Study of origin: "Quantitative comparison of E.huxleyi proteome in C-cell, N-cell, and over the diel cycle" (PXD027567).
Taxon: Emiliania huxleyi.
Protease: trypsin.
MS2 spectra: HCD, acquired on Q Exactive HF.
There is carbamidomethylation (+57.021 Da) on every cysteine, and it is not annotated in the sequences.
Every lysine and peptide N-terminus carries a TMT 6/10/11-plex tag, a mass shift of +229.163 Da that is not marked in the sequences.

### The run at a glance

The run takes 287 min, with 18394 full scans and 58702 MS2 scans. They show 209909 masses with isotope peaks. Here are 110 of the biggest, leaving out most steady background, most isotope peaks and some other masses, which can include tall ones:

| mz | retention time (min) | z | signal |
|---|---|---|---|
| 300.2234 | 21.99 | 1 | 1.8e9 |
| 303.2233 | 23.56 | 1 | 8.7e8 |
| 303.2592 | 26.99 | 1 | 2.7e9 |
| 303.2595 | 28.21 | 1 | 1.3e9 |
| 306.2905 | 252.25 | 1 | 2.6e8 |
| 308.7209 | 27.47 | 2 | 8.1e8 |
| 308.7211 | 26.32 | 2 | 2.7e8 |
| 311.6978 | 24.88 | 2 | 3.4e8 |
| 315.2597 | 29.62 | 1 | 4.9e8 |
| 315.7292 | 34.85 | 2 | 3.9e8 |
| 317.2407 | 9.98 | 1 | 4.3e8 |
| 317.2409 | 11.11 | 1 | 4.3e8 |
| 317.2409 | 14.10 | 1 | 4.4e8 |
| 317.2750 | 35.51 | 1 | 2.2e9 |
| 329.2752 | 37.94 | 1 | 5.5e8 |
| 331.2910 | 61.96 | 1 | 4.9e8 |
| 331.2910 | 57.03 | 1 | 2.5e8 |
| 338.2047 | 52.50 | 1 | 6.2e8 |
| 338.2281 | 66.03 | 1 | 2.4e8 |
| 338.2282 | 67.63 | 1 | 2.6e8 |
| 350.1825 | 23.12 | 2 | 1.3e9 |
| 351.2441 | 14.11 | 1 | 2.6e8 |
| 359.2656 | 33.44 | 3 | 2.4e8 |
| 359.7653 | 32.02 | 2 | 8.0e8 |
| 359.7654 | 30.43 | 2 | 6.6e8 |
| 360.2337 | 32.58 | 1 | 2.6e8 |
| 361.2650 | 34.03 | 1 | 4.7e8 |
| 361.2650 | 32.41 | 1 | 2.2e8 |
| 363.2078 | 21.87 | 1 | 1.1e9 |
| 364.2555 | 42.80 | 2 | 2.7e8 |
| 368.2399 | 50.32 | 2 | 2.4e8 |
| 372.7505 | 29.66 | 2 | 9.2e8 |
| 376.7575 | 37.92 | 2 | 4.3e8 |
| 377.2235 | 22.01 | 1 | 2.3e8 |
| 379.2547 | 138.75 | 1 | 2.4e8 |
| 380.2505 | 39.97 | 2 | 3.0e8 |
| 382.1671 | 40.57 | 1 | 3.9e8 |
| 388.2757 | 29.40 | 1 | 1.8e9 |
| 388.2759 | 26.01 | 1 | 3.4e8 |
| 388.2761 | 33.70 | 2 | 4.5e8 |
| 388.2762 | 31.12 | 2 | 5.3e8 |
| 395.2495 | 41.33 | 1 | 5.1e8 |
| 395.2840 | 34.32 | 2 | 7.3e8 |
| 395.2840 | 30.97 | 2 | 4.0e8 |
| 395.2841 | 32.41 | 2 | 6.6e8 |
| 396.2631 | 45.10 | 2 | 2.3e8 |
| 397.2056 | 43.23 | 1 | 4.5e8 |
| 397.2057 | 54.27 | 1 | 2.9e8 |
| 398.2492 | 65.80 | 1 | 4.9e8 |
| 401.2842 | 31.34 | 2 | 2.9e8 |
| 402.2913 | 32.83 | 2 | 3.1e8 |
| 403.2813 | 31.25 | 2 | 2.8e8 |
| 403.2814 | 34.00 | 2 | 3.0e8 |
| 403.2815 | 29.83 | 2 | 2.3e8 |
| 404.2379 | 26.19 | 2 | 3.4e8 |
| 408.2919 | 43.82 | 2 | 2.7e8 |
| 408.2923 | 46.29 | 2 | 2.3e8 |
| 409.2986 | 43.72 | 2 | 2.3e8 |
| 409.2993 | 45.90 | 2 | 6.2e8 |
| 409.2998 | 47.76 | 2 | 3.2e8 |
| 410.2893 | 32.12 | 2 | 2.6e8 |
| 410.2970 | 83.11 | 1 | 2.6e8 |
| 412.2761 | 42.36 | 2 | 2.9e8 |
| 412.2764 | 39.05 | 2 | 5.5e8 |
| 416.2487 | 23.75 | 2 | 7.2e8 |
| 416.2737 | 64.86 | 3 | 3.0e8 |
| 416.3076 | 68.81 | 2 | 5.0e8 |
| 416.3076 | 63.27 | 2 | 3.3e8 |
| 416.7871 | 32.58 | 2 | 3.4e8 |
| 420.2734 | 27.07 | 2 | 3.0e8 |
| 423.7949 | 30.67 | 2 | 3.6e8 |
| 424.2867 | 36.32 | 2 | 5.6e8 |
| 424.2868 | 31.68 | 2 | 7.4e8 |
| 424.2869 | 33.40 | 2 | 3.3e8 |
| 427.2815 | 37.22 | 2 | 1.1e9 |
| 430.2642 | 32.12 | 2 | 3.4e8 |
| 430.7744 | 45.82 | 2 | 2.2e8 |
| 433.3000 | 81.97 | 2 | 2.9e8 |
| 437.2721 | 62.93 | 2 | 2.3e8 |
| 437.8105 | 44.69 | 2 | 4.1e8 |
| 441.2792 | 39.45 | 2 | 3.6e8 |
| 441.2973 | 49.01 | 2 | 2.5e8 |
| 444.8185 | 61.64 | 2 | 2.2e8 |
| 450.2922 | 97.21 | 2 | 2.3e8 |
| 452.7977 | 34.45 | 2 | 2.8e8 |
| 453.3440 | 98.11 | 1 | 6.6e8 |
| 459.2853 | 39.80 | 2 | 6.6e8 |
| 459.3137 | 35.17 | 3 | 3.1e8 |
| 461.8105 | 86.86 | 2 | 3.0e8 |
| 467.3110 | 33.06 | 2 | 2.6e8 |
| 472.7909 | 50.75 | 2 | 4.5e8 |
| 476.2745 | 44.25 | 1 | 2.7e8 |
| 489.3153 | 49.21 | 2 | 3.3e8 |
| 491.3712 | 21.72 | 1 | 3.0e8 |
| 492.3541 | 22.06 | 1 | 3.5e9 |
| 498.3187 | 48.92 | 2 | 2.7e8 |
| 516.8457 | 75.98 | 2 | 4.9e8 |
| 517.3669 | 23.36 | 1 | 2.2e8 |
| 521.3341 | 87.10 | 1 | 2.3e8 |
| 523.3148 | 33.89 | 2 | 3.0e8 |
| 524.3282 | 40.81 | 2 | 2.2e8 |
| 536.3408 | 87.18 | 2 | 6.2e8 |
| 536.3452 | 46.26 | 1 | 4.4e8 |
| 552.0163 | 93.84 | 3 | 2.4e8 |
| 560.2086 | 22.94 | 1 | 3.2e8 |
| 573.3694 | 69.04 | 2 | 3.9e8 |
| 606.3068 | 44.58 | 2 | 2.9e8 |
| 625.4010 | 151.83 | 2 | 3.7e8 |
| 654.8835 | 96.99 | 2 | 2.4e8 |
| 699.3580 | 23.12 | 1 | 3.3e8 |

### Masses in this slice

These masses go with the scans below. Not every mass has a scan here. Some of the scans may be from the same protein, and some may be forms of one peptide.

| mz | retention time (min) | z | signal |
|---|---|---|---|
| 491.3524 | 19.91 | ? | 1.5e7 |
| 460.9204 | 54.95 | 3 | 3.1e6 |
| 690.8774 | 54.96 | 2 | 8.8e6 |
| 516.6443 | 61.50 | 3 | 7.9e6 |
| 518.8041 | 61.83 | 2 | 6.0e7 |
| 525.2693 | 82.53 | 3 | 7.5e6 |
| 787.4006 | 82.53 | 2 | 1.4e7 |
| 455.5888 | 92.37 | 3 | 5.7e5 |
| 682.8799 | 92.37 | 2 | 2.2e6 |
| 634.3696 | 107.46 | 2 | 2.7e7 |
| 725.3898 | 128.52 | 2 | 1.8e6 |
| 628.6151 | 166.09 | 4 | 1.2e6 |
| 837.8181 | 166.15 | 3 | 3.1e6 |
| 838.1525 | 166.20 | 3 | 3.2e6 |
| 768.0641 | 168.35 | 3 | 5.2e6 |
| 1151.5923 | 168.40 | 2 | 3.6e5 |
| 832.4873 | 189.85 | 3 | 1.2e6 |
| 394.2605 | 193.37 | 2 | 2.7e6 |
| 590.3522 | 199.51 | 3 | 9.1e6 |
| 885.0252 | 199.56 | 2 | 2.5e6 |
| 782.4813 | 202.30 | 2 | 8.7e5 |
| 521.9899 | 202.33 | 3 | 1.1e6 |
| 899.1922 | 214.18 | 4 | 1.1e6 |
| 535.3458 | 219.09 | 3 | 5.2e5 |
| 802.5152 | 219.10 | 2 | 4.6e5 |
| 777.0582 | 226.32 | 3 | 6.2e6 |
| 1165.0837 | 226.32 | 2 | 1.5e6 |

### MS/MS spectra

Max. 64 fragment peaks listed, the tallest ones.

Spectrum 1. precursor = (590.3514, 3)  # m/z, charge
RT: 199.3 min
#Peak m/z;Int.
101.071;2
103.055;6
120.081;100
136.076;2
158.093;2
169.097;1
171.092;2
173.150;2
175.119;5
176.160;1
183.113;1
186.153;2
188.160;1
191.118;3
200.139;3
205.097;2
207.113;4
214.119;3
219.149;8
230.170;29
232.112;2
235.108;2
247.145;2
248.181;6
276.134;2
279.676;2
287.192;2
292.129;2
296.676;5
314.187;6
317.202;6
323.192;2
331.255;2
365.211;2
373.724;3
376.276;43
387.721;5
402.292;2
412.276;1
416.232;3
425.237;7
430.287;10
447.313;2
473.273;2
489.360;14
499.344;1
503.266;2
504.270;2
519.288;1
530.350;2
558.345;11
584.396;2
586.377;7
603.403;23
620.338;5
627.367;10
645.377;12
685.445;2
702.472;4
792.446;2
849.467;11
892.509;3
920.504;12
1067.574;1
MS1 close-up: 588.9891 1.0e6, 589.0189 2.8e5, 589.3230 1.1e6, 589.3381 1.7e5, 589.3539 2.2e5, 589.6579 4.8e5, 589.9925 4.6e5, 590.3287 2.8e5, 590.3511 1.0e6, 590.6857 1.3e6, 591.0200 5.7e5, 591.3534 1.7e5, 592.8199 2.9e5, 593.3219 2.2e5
Best match: SIQSFGAFVNLK
Confidence in the match: 99%
Other contenders: n/a
Source protein: S1 motif domain-containing protein (EMIHUDRAFT_436544, R1C2D2)
Annotation:
ion	m/z
y1	376.276
y2	489.360
y3	603.403
y4	702.472
b1	317.202
b2	430.287
b3	558.345
b4	645.377
b5	792.446
b6	849.467
b7	920.504
b8	1067.574
y3-NH3	586.377
y4-NH3	685.445
b2-H2O	412.276
b4-H2O	627.367
a2	402.292
a3	530.350
a7	892.509
internal FG	205.097
internal SF-CO	207.113
internal VN	214.119
internal FV-CO	219.149
internal SF	235.108
internal FV	247.145
internal FGA	276.134
internal SFG	292.129
immonium Q	101.071
immonium F	120.081
whole tag	230.170

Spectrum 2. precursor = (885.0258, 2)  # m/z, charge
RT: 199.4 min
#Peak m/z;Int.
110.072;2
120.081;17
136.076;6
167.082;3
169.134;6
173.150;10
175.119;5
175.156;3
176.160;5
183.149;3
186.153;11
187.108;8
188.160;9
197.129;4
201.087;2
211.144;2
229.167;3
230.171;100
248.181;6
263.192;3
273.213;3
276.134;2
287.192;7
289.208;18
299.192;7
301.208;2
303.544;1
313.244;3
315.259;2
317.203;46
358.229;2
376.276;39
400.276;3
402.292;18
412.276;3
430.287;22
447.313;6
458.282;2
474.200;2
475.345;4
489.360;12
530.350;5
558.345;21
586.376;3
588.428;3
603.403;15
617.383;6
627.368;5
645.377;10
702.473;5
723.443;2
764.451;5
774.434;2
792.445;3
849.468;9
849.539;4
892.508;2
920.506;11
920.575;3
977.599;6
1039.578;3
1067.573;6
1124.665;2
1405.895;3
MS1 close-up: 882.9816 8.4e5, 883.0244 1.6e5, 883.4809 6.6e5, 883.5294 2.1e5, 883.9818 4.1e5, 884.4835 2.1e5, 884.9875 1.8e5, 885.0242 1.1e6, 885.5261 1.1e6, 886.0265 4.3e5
Same neutral mass as scan 1, at another charge and at about the same time. The peaks in common include scan 1's b5, b6, b7, b8, y1, y2, y3 and y4.
Best match: SIQSFGAFVNLK
Confidence in the match: 99%
Other contenders: n/a
Source protein: S1 motif domain-containing protein (EMIHUDRAFT_436544, R1C2D2)
Annotation:
ion	m/z
y1	376.276
y2	489.360
y3	603.403
y4	702.473
y5	849.539
y6	920.575
y7	977.599
y8	1124.665
b1	317.203
b2	430.287
b3	558.345
b4	645.377
b5	792.445
b6	849.468
b7	920.506
b8	1067.573
y3-NH3	586.376
b2-H2O	412.276
b4-H2O	627.368
b5-H2O	774.434
a1	289.208
a2	402.292
a3	530.350
a4	617.383
a5	764.451
a7	892.508
a8	1039.578
internal FGA	276.134
immonium F	120.081
whole tag	230.171

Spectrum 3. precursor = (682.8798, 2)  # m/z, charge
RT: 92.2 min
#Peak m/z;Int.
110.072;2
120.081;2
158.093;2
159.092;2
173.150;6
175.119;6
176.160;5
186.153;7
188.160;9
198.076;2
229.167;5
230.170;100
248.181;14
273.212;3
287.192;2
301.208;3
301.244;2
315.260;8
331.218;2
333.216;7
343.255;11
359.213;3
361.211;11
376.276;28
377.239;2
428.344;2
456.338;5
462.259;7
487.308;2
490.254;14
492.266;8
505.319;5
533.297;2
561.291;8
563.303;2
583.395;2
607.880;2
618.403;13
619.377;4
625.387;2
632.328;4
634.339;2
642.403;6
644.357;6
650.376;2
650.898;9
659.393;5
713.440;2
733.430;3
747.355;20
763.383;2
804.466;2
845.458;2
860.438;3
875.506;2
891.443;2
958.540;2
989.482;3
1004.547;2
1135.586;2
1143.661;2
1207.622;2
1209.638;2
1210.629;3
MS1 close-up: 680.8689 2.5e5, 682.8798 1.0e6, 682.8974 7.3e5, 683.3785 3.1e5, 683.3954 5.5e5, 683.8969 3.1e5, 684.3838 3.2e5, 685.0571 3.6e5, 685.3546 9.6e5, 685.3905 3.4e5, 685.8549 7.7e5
Best match: MEAADLEK
Confidence in the match: 99%
Other contenders: n/a
Source protein: S1 motif domain-containing protein (EMIHUDRAFT_436544, R1C2D2)
Annotation:
ion	m/z
y1	376.276
y2	505.319
y3	618.403
y4	733.430
y5	804.466
y6	875.506
y7	1004.547
b1	361.211
b2	490.254
b3	561.291
b4	632.328
b5	747.355
b6	860.438
b7	989.482
y2-H2O	487.308
a1	333.216
a2	462.259
a3	533.297
whole tag	230.170

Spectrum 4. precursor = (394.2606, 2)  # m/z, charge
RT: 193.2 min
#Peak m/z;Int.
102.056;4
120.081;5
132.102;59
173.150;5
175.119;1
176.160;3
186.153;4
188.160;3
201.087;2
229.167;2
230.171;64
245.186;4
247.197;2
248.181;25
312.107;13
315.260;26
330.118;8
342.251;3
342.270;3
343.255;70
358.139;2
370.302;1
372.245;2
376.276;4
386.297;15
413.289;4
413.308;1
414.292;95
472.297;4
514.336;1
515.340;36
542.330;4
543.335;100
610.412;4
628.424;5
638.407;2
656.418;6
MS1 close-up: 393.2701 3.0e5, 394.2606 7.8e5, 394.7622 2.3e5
Best match: no confident match

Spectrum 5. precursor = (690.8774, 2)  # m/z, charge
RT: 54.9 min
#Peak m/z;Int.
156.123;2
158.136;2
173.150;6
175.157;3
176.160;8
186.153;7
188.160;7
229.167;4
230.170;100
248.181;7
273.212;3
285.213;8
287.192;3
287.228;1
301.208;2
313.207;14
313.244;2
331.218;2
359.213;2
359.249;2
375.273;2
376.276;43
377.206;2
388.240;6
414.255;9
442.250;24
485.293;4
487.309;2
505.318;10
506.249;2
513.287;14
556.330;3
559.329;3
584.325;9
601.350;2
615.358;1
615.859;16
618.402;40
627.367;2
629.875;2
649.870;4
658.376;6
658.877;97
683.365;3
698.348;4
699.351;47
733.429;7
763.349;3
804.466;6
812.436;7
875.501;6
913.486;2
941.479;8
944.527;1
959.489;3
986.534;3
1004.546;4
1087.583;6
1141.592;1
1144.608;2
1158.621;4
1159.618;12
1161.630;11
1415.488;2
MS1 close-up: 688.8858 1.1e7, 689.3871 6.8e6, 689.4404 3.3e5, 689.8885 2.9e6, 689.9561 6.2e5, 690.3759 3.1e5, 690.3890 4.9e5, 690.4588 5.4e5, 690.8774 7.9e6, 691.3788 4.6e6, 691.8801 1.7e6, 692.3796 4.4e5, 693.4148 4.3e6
Compared with scan 3, the neutral mass is about 16.00 Da heavier. Shared peaks include that scan's y1, y2, y3, y4, y5, y6 and y7. Moved by the same mass: scan 3's b1 to 377.206, b2 to 506.249, b5 to 763.349.
Best match: M[Oxidation]EAADLEK
Confidence in the match: 99%
Other contenders: n/a
Source protein: S1 motif domain-containing protein (EMIHUDRAFT_436544, R1C2D2)
Annotation:
ion	m/z
y1	376.276
y2	505.318
y3	618.402
y4	733.429
y5	804.466
y6	875.501
y7	1004.546
b1	377.206
b2	506.249
b5	763.349
y1-NH3	359.249
y2-H2O	487.309
y7-H2O	986.534
b2-CH4SO	442.250
b3-CH4SO	513.287
b4-CH4SO	584.325
b5-CH4SO	699.351
b6-CH4SO	812.436
b7-CH4SO	941.479
parent-CH4SO²⁺	658.877
whole tag	230.170

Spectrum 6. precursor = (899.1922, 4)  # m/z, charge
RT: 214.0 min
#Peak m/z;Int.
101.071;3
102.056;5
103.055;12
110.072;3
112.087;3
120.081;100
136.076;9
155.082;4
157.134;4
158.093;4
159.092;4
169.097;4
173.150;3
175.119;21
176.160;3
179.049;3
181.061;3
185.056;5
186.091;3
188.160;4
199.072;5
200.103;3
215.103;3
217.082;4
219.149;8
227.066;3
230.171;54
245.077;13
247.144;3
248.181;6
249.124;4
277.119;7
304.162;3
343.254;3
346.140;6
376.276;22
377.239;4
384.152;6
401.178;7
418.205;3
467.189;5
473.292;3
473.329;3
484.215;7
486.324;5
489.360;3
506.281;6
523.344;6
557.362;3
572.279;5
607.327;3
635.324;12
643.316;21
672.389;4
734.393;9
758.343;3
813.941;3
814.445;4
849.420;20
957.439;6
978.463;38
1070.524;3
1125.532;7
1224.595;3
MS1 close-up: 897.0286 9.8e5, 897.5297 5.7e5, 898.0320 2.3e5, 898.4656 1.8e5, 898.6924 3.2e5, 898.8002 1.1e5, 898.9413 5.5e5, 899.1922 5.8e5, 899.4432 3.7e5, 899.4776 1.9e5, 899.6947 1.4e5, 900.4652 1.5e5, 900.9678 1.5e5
Best match: not identified

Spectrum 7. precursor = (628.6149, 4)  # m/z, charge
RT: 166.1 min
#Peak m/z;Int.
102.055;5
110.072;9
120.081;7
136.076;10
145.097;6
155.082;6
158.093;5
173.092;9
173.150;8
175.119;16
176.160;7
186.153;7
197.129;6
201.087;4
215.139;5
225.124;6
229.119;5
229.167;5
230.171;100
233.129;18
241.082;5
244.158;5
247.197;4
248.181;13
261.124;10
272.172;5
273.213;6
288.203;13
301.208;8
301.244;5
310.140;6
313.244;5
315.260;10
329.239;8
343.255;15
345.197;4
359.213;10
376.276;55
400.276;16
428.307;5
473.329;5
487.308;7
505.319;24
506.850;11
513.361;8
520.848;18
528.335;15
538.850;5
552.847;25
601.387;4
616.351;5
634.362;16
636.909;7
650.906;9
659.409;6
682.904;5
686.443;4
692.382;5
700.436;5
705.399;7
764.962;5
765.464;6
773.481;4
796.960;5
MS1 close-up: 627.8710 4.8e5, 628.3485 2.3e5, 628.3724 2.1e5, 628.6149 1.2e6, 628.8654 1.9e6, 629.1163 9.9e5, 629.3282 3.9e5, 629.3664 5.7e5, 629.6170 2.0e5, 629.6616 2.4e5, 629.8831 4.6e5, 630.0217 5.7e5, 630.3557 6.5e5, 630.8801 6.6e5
Best match: IGLSM[Oxidation]KPYVELTAEEK
Confidence in the match: 99%
Other contenders: n/a
Source protein: S1 motif domain-containing protein (EMIHUDRAFT_436544, R1C2D2)
Annotation:
ion	m/z
y1	376.276
y2	505.319
y3	634.362
y4	705.399
b1	343.255
b2	400.276
b3	513.361
b6²⁺	552.847
b8²⁺	682.904
b10²⁺	796.960
y2-H2O	487.308
y2-H2O²⁺	244.158
y3-H2O	616.351
a1	315.260
immonium E	102.055
immonium Y	136.076
whole tag	230.171

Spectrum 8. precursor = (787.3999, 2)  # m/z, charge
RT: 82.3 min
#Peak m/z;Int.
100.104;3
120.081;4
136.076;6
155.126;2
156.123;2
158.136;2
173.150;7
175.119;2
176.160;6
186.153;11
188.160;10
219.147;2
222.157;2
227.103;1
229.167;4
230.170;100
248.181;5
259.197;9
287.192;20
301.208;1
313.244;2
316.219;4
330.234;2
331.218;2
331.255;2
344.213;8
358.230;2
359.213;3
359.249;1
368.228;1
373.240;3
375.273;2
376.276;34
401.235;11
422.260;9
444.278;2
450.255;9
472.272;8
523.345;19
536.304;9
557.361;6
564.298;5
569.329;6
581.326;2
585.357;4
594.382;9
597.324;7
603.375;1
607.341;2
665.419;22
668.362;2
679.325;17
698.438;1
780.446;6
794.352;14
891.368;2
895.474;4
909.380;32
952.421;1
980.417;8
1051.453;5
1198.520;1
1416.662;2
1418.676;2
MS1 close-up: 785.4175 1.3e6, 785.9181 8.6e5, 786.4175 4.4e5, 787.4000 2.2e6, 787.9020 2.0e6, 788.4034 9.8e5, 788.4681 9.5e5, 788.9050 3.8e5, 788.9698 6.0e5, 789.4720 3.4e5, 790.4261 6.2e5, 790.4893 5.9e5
Best match: GGGYDDDAAFK
Confidence in the match: 99%
Other contenders: n/a
Source protein: S1 motif domain-containing protein (EMIHUDRAFT_436544, R1C2D2)
Annotation:
ion	m/z
y1	376.276
y2	523.345
y3	594.382
y4	665.419
y5	780.446
y6	895.474
b1	287.192
b2	344.213
b3	401.235
b4	564.298
b5	679.325
b6	794.352
b7	909.380
b8	980.417
b9	1051.453
b10	1198.520
y1-NH3	359.249
b7-H2O	891.368
a1	259.197
a2	316.219
a3	373.240
a4	536.304
a8	952.421
immonium F	120.081
immonium Y	136.076
whole tag	230.170

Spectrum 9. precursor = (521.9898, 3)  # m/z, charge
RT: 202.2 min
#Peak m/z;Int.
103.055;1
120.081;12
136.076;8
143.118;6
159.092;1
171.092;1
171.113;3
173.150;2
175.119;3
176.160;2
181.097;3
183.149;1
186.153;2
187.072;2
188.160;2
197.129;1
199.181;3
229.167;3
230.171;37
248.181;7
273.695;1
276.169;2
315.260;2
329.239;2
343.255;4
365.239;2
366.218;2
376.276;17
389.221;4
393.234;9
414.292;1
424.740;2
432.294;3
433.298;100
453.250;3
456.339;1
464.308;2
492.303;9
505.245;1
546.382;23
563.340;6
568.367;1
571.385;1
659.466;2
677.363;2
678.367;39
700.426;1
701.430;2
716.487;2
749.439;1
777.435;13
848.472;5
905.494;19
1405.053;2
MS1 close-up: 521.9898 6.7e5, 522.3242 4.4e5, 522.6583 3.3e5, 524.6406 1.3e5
Best match: YVADVAGLLGK
Confidence in the match: 99%
Other contenders: n/a
Source protein: Glutathione S-transferase (EHUX00137_LOCUS42890, A0A7S3TS98)
Annotation:
ion	m/z
y1	376.276
y2	433.298
y3	546.382
y3²⁺	273.695
y4	659.466
y5	716.487
b1	393.234
b2	492.303
b3	563.340
b4	678.367
b5	777.435
b6	848.472
b7	905.494
a1	365.239
a2	464.308
a5	749.439
internal VA-CO	143.118
internal VA	171.113
internal AD	187.072
immonium Y	136.076
whole tag	230.171

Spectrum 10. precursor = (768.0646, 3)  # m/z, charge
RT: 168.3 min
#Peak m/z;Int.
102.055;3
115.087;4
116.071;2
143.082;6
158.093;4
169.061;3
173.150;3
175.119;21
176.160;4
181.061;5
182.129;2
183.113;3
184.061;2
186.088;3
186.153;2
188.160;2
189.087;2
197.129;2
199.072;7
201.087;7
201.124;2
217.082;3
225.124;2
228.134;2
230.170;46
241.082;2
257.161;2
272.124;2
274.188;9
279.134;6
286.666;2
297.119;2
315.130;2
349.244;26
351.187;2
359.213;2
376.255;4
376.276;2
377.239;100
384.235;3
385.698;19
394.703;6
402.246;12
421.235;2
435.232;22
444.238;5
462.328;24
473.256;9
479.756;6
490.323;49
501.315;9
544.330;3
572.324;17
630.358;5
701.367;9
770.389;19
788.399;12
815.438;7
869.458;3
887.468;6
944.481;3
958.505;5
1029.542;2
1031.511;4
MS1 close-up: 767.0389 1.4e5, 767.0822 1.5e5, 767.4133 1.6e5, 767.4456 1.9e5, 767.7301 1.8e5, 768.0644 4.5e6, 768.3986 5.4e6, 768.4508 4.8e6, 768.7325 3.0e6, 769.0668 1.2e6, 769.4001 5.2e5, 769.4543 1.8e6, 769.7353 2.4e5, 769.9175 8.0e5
Best match: EGGVESVAAELSEGQEVQVR
Confidence in the match: 99%
Other contenders: n/a
Source protein: S1 motif domain-containing protein (EMIHUDRAFT_436544, R1C2D2)
Annotation:
ion	m/z
y1	175.119
y2	274.188
y3	402.246
y4	501.315
y5	630.358
y7	815.438
y8	944.481
y9	1031.511
b1	359.213
b3	473.256
b4	572.324
b5	701.367
b6	788.399
b7	887.468
b8	958.505
b9	1029.542
y1-NH3	158.093
y2-NH3	257.161
y3-H2O	384.235
b6-H2O	770.389
b7-H2O	869.458
a4	544.330
internal AAE	272.124
internal EGQ-H2O	297.119
internal EGQ	315.130
immonium E	102.055
whole tag	230.170

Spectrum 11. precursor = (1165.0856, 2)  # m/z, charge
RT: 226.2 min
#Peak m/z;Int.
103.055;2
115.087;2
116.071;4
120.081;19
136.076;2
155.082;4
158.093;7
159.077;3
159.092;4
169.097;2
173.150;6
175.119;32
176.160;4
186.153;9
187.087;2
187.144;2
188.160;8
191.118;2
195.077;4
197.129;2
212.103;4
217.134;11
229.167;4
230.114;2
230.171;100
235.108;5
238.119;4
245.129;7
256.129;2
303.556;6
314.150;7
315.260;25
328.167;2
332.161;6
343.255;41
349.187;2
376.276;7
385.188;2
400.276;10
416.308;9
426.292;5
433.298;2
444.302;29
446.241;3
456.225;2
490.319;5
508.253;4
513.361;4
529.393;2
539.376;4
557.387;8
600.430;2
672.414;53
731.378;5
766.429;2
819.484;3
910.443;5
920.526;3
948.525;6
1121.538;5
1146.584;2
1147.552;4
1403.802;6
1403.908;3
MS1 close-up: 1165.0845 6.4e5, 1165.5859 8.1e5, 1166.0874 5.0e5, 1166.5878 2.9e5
Best match: LTLDFETDPGTPFSAAFDR
Confidence in the match: 99%
Other contenders: n/a
Source protein: S1 motif domain-containing protein (EMIHUDRAFT_436544, R1C2D2)
Annotation:
ion	m/z
y1	175.119
y4	508.253
y8	910.443
b1	343.255
b2	444.302
b3	557.387
b4	672.414
b5	819.484
b6	948.525
y1-NH3	158.093
y11-H2O	1147.552
b2-H2O	426.292
b3-H2O	539.376
b8-H2O	1146.584
a1	315.260
a2	416.308
a3	529.393
a6	920.526
internal PG	155.082
internal GT	159.077
internal SAA-H2O	212.103
internal PF-CO	217.134
internal SAA	230.114
internal FS	235.108
internal PGT-H2O	238.119
internal PF	245.129
internal PGT	256.129
internal PFS-H2O	314.150
internal PFS	332.161
immonium F	120.081
whole tag	230.171

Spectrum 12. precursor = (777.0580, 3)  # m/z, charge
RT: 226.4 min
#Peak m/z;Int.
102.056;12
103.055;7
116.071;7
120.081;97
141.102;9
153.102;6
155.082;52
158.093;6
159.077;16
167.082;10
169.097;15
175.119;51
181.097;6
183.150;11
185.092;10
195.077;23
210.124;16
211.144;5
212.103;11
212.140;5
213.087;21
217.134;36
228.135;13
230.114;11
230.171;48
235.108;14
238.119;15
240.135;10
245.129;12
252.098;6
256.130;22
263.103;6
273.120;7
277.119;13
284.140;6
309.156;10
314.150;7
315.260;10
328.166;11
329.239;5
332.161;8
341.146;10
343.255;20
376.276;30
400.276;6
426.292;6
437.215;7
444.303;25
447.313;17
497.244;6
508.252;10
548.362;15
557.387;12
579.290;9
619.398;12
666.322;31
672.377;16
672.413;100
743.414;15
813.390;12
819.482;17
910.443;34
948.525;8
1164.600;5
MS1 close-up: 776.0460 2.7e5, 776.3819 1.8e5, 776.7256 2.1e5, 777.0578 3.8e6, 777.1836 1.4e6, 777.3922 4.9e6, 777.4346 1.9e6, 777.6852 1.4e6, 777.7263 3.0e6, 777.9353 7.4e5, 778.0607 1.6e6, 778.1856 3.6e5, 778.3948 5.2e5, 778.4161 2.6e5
Same neutral mass as scan 11, in a different charge state and at about the same time. Recurring here: scan 11's b2, b3, b4, b5, b6, y1, y4 and y8.
Best match: LTLDFETDPGTPFSAAFDR
Confidence in the match: 99%
Other contenders: n/a
Source protein: S1 motif domain-containing protein (EMIHUDRAFT_436544, R1C2D2)
Annotation:
ion	m/z
y1	175.119
y3	437.215
y4	508.252
y5	579.290
y6	666.322
y7	813.390
y8	910.443
b1	343.255
b2	444.303
b3	557.387
b4	672.413
b5	819.482
b6	948.525
b8	1164.600
y1-NH3	158.093
y2-NH3	273.120
y9-H2O²⁺	497.244
b2-H2O	426.292
a1	315.260
internal PG	155.082
internal GT	159.077
internal DP-CO	185.092
internal SAA-H2O	212.103
internal DP	213.087
internal PF-CO	217.134
internal SAA	230.114
internal FS	235.108
internal PGT-H2O	238.119
internal PF	245.129
internal PGT	256.130
internal DF	263.103
internal FE	277.119
internal PFS-H2O	314.150
internal PFS	332.161
immonium E	102.056
immonium F	120.081
whole tag	230.171

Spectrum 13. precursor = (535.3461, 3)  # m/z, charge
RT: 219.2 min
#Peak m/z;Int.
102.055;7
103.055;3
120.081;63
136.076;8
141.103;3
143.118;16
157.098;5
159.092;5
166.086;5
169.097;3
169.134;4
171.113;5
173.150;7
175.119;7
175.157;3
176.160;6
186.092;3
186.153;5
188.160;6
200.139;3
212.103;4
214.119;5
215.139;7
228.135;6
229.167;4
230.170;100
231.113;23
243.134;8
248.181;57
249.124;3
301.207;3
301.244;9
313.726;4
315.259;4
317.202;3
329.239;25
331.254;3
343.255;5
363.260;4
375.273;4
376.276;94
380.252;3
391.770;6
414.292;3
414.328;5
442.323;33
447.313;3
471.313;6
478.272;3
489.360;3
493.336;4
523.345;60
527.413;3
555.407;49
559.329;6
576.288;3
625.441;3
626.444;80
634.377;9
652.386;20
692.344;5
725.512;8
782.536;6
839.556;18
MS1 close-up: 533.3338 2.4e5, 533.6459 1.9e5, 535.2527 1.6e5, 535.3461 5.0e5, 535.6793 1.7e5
Best match: VLLAVGGLEFK
Confidence in the match: 99%
Other contenders: n/a
Source protein: Glutathione S-transferase (EHUX00137_LOCUS42890, A0A7S3TS98)
Annotation:
ion	m/z
y1	376.276
y2	523.345
y3	652.386
b1	329.239
b2	442.323
b3	555.407
b4	626.444
b5	725.512
b6	782.536
b7	839.556
y3-H2O	634.377
a1	301.244
a2	414.328
a3	527.413
internal AV-CO	143.118
internal VG	157.098
internal AV	171.113
internal VGG	214.119
internal LE-CO	215.139
internal AVG	228.135
internal LE	243.134
immonium E	102.055
immonium F	120.081
whole tag	230.170

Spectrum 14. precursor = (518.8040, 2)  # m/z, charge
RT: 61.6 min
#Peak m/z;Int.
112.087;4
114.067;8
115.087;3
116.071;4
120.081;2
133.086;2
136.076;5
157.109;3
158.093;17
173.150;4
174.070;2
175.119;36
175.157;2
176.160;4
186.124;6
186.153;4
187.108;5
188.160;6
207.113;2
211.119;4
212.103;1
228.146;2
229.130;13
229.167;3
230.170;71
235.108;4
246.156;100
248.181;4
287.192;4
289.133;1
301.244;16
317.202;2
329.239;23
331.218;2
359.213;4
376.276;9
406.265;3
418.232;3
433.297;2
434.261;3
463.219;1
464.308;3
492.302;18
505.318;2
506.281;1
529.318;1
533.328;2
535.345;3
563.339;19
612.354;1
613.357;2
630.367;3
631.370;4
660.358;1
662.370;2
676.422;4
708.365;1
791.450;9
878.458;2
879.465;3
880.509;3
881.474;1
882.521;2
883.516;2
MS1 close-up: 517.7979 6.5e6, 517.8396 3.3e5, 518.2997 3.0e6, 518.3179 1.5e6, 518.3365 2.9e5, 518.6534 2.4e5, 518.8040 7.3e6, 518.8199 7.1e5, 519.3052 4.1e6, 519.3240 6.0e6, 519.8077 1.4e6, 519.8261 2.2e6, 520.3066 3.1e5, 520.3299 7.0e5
Best match: VYADLAR
Confidence in the match: 25%
Other contenders: VYALDAR, 5%
Source protein: Amidase (EMIHUDRAFT_196278, R1EB90), if the peptide is right
Annotation (best match):
ion	m/z
y1	175.119
y2	246.156
y6	708.365
b1	329.239
b2	492.302
b3	563.339
b5	791.450
y1-H2O	157.109
y1-NH3	158.093
y2-H2O	228.146
y2-NH3	229.130
b4-H2O	660.358
a1	301.244
a2	464.308
a3	535.345
internal YA-CO	207.113
internal YA	235.108
internal YADL	463.219
immonium R-NH3	112.087
immonium Y	136.076
whole tag	230.170

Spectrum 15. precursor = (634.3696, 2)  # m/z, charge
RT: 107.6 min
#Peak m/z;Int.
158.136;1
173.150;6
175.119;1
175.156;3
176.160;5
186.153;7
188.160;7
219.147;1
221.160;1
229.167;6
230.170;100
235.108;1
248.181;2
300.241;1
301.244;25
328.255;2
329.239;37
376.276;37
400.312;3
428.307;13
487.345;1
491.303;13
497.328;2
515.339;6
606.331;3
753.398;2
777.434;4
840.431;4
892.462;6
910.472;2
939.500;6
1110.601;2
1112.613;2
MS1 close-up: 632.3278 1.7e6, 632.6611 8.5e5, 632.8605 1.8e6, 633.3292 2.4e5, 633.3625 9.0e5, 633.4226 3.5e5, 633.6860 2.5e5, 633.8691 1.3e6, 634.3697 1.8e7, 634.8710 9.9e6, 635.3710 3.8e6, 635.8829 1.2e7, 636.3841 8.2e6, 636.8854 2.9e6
Best match: VVSFDDK
Confidence in the match: 99%
Other contenders: n/a
Source protein: S1 motif domain-containing protein (EMIHUDRAFT_436544, R1C2D2)
Annotation:
ion	m/z
y1	376.276
y2	491.303
y3	606.331
y4	753.398
y5	840.431
y6	939.500
b1	329.239
b2	428.307
b3	515.339
b5	777.434
b6	892.462
b3-H2O	497.328
a1	301.244
a2	400.312
a3	487.345
internal SF	235.108
whole tag	230.170

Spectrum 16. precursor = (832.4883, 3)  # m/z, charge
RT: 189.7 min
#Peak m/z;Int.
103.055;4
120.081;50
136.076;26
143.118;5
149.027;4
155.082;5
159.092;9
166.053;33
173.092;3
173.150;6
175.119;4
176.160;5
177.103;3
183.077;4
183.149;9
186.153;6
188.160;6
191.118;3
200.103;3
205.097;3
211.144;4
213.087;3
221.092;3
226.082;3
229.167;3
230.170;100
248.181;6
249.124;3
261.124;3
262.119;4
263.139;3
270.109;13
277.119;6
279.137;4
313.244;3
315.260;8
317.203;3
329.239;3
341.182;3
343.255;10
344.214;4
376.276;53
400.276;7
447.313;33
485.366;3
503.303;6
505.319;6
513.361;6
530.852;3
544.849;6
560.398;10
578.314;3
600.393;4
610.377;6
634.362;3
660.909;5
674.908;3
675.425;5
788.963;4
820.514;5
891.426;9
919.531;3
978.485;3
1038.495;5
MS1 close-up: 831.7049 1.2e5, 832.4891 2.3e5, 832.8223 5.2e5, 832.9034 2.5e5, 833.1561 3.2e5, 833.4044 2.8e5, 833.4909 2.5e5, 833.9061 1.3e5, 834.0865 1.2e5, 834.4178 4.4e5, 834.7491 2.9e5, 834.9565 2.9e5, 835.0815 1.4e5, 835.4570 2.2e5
Relative to scan 7, this peptide measures about 15.99 Da lighter. Recurring here: scan 7's b1, b2, b3, y1, y2 and y3. Moved by the same mass, divided by the ion's charge: scan 7's b6²⁺ to 544.849, b8²⁺ to 674.908, b10²⁺ to 788.963.
Best match: IGLSMKPYVELTAEEK
Confidence in the match: 99%
Other contenders: n/a
Source protein: S1 motif domain-containing protein (EMIHUDRAFT_436544, R1C2D2)
Annotation:
ion	m/z
y1	376.276
y2	505.319
y3	634.362
y6	919.531
b1	343.255
b2	400.276
b3	513.361
b4	600.393
b6²⁺	544.849
b8²⁺	674.908
b10²⁺	788.963
a1	315.260
a3	485.366
immonium Y	136.076
whole tag	230.170

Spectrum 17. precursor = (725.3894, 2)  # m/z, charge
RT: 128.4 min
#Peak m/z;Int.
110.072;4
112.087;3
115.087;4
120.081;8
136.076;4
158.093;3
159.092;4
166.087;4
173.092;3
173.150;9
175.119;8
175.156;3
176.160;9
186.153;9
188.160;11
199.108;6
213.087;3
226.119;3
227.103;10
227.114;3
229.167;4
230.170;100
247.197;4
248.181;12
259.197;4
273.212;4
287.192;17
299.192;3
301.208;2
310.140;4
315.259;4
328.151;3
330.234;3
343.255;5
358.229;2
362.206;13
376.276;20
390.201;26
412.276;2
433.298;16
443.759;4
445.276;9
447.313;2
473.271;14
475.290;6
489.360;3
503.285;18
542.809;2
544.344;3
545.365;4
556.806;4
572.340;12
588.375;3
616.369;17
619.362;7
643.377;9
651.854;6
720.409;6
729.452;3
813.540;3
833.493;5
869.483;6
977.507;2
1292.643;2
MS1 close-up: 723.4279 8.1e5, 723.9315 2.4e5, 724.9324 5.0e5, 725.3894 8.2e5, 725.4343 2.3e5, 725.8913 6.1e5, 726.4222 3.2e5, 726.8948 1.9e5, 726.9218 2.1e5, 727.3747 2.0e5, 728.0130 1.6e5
Best match: GWVASRPETAF
Confidence in the match: 85%
Other contenders: n/a
Source protein: Glutathione S-transferase (EHUX00137_LOCUS42890, A0A7S3TS98)
Annotation:
ion	m/z
y1	166.087
y9	977.507
b1	287.192
b2	473.271
b3	572.340
b4	643.377
b6²⁺	443.759
b8²⁺	556.806
b6-NH3	869.483
a1	259.197
a2	445.276
a3	544.344
immonium R-NH3	112.087
immonium F	120.081
immonium W	159.092
whole tag	230.170

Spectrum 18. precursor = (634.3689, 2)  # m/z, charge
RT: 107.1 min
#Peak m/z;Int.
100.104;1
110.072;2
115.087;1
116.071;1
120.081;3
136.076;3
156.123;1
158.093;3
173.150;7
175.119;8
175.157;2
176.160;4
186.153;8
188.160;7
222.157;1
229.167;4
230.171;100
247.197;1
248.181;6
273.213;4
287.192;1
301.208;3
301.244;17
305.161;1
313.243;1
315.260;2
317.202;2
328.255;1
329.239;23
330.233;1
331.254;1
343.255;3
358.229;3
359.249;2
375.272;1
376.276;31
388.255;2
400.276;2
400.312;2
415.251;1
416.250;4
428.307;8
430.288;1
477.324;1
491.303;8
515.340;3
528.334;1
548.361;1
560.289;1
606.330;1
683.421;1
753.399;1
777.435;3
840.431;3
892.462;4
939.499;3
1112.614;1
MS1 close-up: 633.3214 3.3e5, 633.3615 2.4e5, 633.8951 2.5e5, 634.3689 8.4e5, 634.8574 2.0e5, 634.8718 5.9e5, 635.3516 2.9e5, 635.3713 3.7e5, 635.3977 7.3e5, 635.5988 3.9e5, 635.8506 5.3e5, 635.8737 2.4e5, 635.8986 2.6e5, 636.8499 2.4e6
The same precursor as scan 15. Shared peaks include that scan's b5, b6, y1, y2, y3, y4, y5 and y6.
Best match: VVSFDDK
Confidence in the match: 99%
Other contenders: n/a
Source protein: S1 motif domain-containing protein (EMIHUDRAFT_436544, R1C2D2)
Annotation:
ion	m/z
y1	376.276
y2	491.303
y3	606.330
y4	753.399
y5	840.431
y6	939.499
b1	329.239
b2	428.307
b3	515.340
b5	777.435
b6	892.462
y1-NH3	359.249
a1	301.244
a2	400.312
immonium F	120.081
whole tag	230.171

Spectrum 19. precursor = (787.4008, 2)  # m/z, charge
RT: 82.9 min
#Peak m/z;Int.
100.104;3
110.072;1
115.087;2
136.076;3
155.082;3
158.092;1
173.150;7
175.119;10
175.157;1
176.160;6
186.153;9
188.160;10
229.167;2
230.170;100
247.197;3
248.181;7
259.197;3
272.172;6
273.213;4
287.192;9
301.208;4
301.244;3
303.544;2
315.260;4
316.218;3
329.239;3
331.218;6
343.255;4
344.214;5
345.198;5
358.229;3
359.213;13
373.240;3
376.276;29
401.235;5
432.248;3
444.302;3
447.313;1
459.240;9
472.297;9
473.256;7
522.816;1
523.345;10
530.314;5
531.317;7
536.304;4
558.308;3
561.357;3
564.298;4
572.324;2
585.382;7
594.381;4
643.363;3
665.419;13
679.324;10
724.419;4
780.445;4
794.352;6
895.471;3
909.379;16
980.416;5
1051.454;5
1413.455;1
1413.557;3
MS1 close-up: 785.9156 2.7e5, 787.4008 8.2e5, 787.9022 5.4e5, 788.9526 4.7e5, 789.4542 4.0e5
Same precursor as scan 8. Shared peaks include scan 8's b8, b9, y1, y2, y3, y4, y5 and y6.
Best match: GGGYDDDAAFK
Confidence in the match: 99%
Other contenders: n/a
Source protein: S1 motif domain-containing protein (EMIHUDRAFT_436544, R1C2D2)
Annotation:
ion	m/z
y1	376.276
y2	523.345
y3	594.381
y4	665.419
y5	780.445
y6	895.471
b1	287.192
b2	344.214
b3	401.235
b4	564.298
b5	679.324
b6	794.352
b7	909.379
b8	980.416
b9	1051.454
a1	259.197
a2	316.218
a3	373.240
a4	536.304
immonium Y	136.076
whole tag	230.170

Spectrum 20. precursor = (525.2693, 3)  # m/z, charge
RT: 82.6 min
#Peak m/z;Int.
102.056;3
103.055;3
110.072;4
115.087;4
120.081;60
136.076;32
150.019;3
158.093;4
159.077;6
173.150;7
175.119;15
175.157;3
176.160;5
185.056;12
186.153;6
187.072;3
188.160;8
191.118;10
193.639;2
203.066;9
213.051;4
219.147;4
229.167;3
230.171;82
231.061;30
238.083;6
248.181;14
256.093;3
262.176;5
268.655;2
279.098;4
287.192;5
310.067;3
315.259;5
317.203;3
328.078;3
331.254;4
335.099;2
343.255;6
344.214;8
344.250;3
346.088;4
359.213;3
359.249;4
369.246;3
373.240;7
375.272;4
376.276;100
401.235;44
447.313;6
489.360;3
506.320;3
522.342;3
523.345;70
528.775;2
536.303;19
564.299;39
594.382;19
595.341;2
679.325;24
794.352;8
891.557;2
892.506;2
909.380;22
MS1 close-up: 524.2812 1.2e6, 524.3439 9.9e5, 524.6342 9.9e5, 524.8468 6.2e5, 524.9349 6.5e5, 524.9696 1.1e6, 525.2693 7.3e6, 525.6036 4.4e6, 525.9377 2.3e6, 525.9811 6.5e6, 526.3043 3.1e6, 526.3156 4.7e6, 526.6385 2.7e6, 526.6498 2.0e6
Same neutral mass as scan 8, at another charge and at about the same time. The peaks in common include scan 8's b3, b4, b5, b6, b7, y1, y2 and y3.
Best match: GGGYDDDAAFK
Confidence in the match: 99%
Other contenders: n/a
Source protein: S1 motif domain-containing protein (EMIHUDRAFT_436544, R1C2D2)
Annotation:
ion	m/z
y1	376.276
y2	523.345
y2²⁺	262.176
y3	594.382
b1	287.192
b2	344.214
b3	401.235
b4	564.299
b5	679.325
b6	794.352
b7	909.380
y1-NH3	359.249
y2-NH3	506.320
a3	373.240
a4	536.303
internal DA-CO	159.077
internal DA	187.072
internal DD-CO	203.066
internal DD	231.061
internal YD	279.098
internal DDD	346.088
immonium F	120.081
immonium Y	136.076
whole tag	230.171

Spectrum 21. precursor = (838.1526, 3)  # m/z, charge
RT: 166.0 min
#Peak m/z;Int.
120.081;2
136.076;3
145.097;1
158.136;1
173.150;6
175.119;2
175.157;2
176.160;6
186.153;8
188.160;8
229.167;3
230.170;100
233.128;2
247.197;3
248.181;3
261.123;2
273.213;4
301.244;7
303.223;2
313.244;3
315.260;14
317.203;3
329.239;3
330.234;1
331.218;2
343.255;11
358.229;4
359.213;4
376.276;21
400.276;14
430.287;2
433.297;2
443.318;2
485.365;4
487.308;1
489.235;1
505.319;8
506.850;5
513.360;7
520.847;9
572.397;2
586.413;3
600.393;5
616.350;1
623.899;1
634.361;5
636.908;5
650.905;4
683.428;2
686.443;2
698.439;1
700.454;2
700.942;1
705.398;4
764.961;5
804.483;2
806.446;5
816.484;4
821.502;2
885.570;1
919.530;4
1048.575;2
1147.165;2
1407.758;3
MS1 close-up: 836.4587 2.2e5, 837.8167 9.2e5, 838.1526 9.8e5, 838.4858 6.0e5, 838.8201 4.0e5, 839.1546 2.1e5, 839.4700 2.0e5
Best match: IGLSM[Oxidation]KPYVELTAEEK via the M+1 peak
Confidence in the match: 99%
Other contenders: n/a
Source protein: S1 motif domain-containing protein (EMIHUDRAFT_436544, R1C2D2)
Annotation:
ion	m/z
y1	376.276
y2	505.319
y3	634.361
y4	705.398
y5	806.446
y6	919.530
y7	1048.575
y10	1407.758
b1	343.255
b2	400.276
b3	513.360
b4	600.393
y2-H2O	487.308
y3-H2O	616.350
b5-CH4SO	683.428
a1	315.260
a3	485.365
a4	572.397
parent-CH4SO³⁺	816.484
internal PYVE	489.235
immonium Y	136.076
whole tag	230.170

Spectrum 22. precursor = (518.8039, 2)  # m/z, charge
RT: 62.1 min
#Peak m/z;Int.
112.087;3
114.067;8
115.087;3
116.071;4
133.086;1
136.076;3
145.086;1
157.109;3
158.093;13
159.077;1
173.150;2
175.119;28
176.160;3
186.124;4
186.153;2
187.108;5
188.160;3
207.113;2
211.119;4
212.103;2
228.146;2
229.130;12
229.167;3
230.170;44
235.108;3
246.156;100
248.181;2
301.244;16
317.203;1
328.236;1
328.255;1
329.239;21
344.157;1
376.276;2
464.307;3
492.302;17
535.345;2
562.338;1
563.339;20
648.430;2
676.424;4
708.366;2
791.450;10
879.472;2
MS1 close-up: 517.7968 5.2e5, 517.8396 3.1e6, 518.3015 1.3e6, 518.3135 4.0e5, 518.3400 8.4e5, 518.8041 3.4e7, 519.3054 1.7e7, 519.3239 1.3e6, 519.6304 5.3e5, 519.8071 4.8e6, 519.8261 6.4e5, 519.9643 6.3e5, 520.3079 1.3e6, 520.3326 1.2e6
Best match: VYALDAR
Confidence in the match: 40%
Other contenders: n/a
Annotation:
ion	m/z
y1	175.119
y2	246.156
y6	708.366
b1	329.239
b2	492.302
b3	563.339
b4	676.424
b5	791.450
y1-H2O	157.109
y1-NH3	158.093
y2-H2O	228.146
y2-NH3	229.130
y3-NH3	344.157
a1	301.244
a2	464.307
a3	535.345
a4	648.430
internal YA-CO	207.113
internal YA	235.108
immonium R-NH3	112.087
immonium Y	136.076
whole tag	230.170

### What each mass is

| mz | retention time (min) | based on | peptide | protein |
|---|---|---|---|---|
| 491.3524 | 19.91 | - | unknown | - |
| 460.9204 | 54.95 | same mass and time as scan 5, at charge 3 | M[Oxidation]EAADLEK | S1 motif domain-containing protein (R1C2D2) |
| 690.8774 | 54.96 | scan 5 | M[Oxidation]EAADLEK | S1 motif domain-containing protein (R1C2D2) |
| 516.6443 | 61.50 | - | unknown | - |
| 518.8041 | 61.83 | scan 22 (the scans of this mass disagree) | VYALDAR (only a guess) | - |
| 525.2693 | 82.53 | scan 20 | GGGYDDDAAFK | S1 motif domain-containing protein (R1C2D2) |
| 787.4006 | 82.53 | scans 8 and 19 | GGGYDDDAAFK | S1 motif domain-containing protein (R1C2D2) |
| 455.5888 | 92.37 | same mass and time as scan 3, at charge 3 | MEAADLEK | S1 motif domain-containing protein (R1C2D2) |
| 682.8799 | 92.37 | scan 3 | MEAADLEK | S1 motif domain-containing protein (R1C2D2) |
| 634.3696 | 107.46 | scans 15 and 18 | VVSFDDK | S1 motif domain-containing protein (R1C2D2) |
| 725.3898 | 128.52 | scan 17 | GWVASRPETAF | Glutathione S-transferase (A0A7S3TS98) |
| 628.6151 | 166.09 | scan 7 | IGLSM[Oxidation]KPYVELTAEEK | S1 motif domain-containing protein (R1C2D2) |
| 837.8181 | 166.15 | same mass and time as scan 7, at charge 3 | IGLSM[Oxidation]KPYVELTAEEK | S1 motif domain-containing protein (R1C2D2) |
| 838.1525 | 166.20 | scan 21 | IGLSM[Oxidation]KPYVELTAEEK via the M+1 peak | S1 motif domain-containing protein (R1C2D2) |
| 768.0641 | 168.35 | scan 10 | EGGVESVAAELSEGQEVQVR | S1 motif domain-containing protein (R1C2D2) |
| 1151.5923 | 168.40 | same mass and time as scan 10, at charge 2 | EGGVESVAAELSEGQEVQVR | S1 motif domain-containing protein (R1C2D2) |
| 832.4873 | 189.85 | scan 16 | IGLSMKPYVELTAEEK | S1 motif domain-containing protein (R1C2D2) |
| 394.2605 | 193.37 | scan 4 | unknown | - |
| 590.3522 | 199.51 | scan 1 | SIQSFGAFVNLK | S1 motif domain-containing protein (R1C2D2) |
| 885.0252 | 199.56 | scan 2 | SIQSFGAFVNLK | S1 motif domain-containing protein (R1C2D2) |
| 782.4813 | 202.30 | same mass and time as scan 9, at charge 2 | YVADVAGLLGK | Glutathione S-transferase (A0A7S3TS98) |
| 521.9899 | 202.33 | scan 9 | YVADVAGLLGK | Glutathione S-transferase (A0A7S3TS98) |
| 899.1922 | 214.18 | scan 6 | unknown | - |
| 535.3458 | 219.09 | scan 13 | VLLAVGGLEFK | Glutathione S-transferase (A0A7S3TS98) |
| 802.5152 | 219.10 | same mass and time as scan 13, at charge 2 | VLLAVGGLEFK | Glutathione S-transferase (A0A7S3TS98) |
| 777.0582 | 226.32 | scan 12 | LTLDFETDPGTPFSAAFDR | S1 motif domain-containing protein (R1C2D2) |
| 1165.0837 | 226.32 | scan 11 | LTLDFETDPGTPFSAAFDR | S1 motif domain-containing protein (R1C2D2) |

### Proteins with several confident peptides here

- Scans 1, 2, 3, 5, 7, 8, 10, 11, 12, 15, 16, 18, 19, 20 and 21: 7 peptides of S1 motif domain-containing protein (EMIHUDRAFT_436544, R1C2D2). These scans cover residues 188-199, 213-239, 242-257 and 271-308 of its 327 residues.
- Scans 9, 13 and 17: 3 peptides of Glutathione S-transferase (EHUX00137_LOCUS42890, A0A7S3TS98). These scans cover residues 38-48, 98-108 and 233-243 of its 243 residues.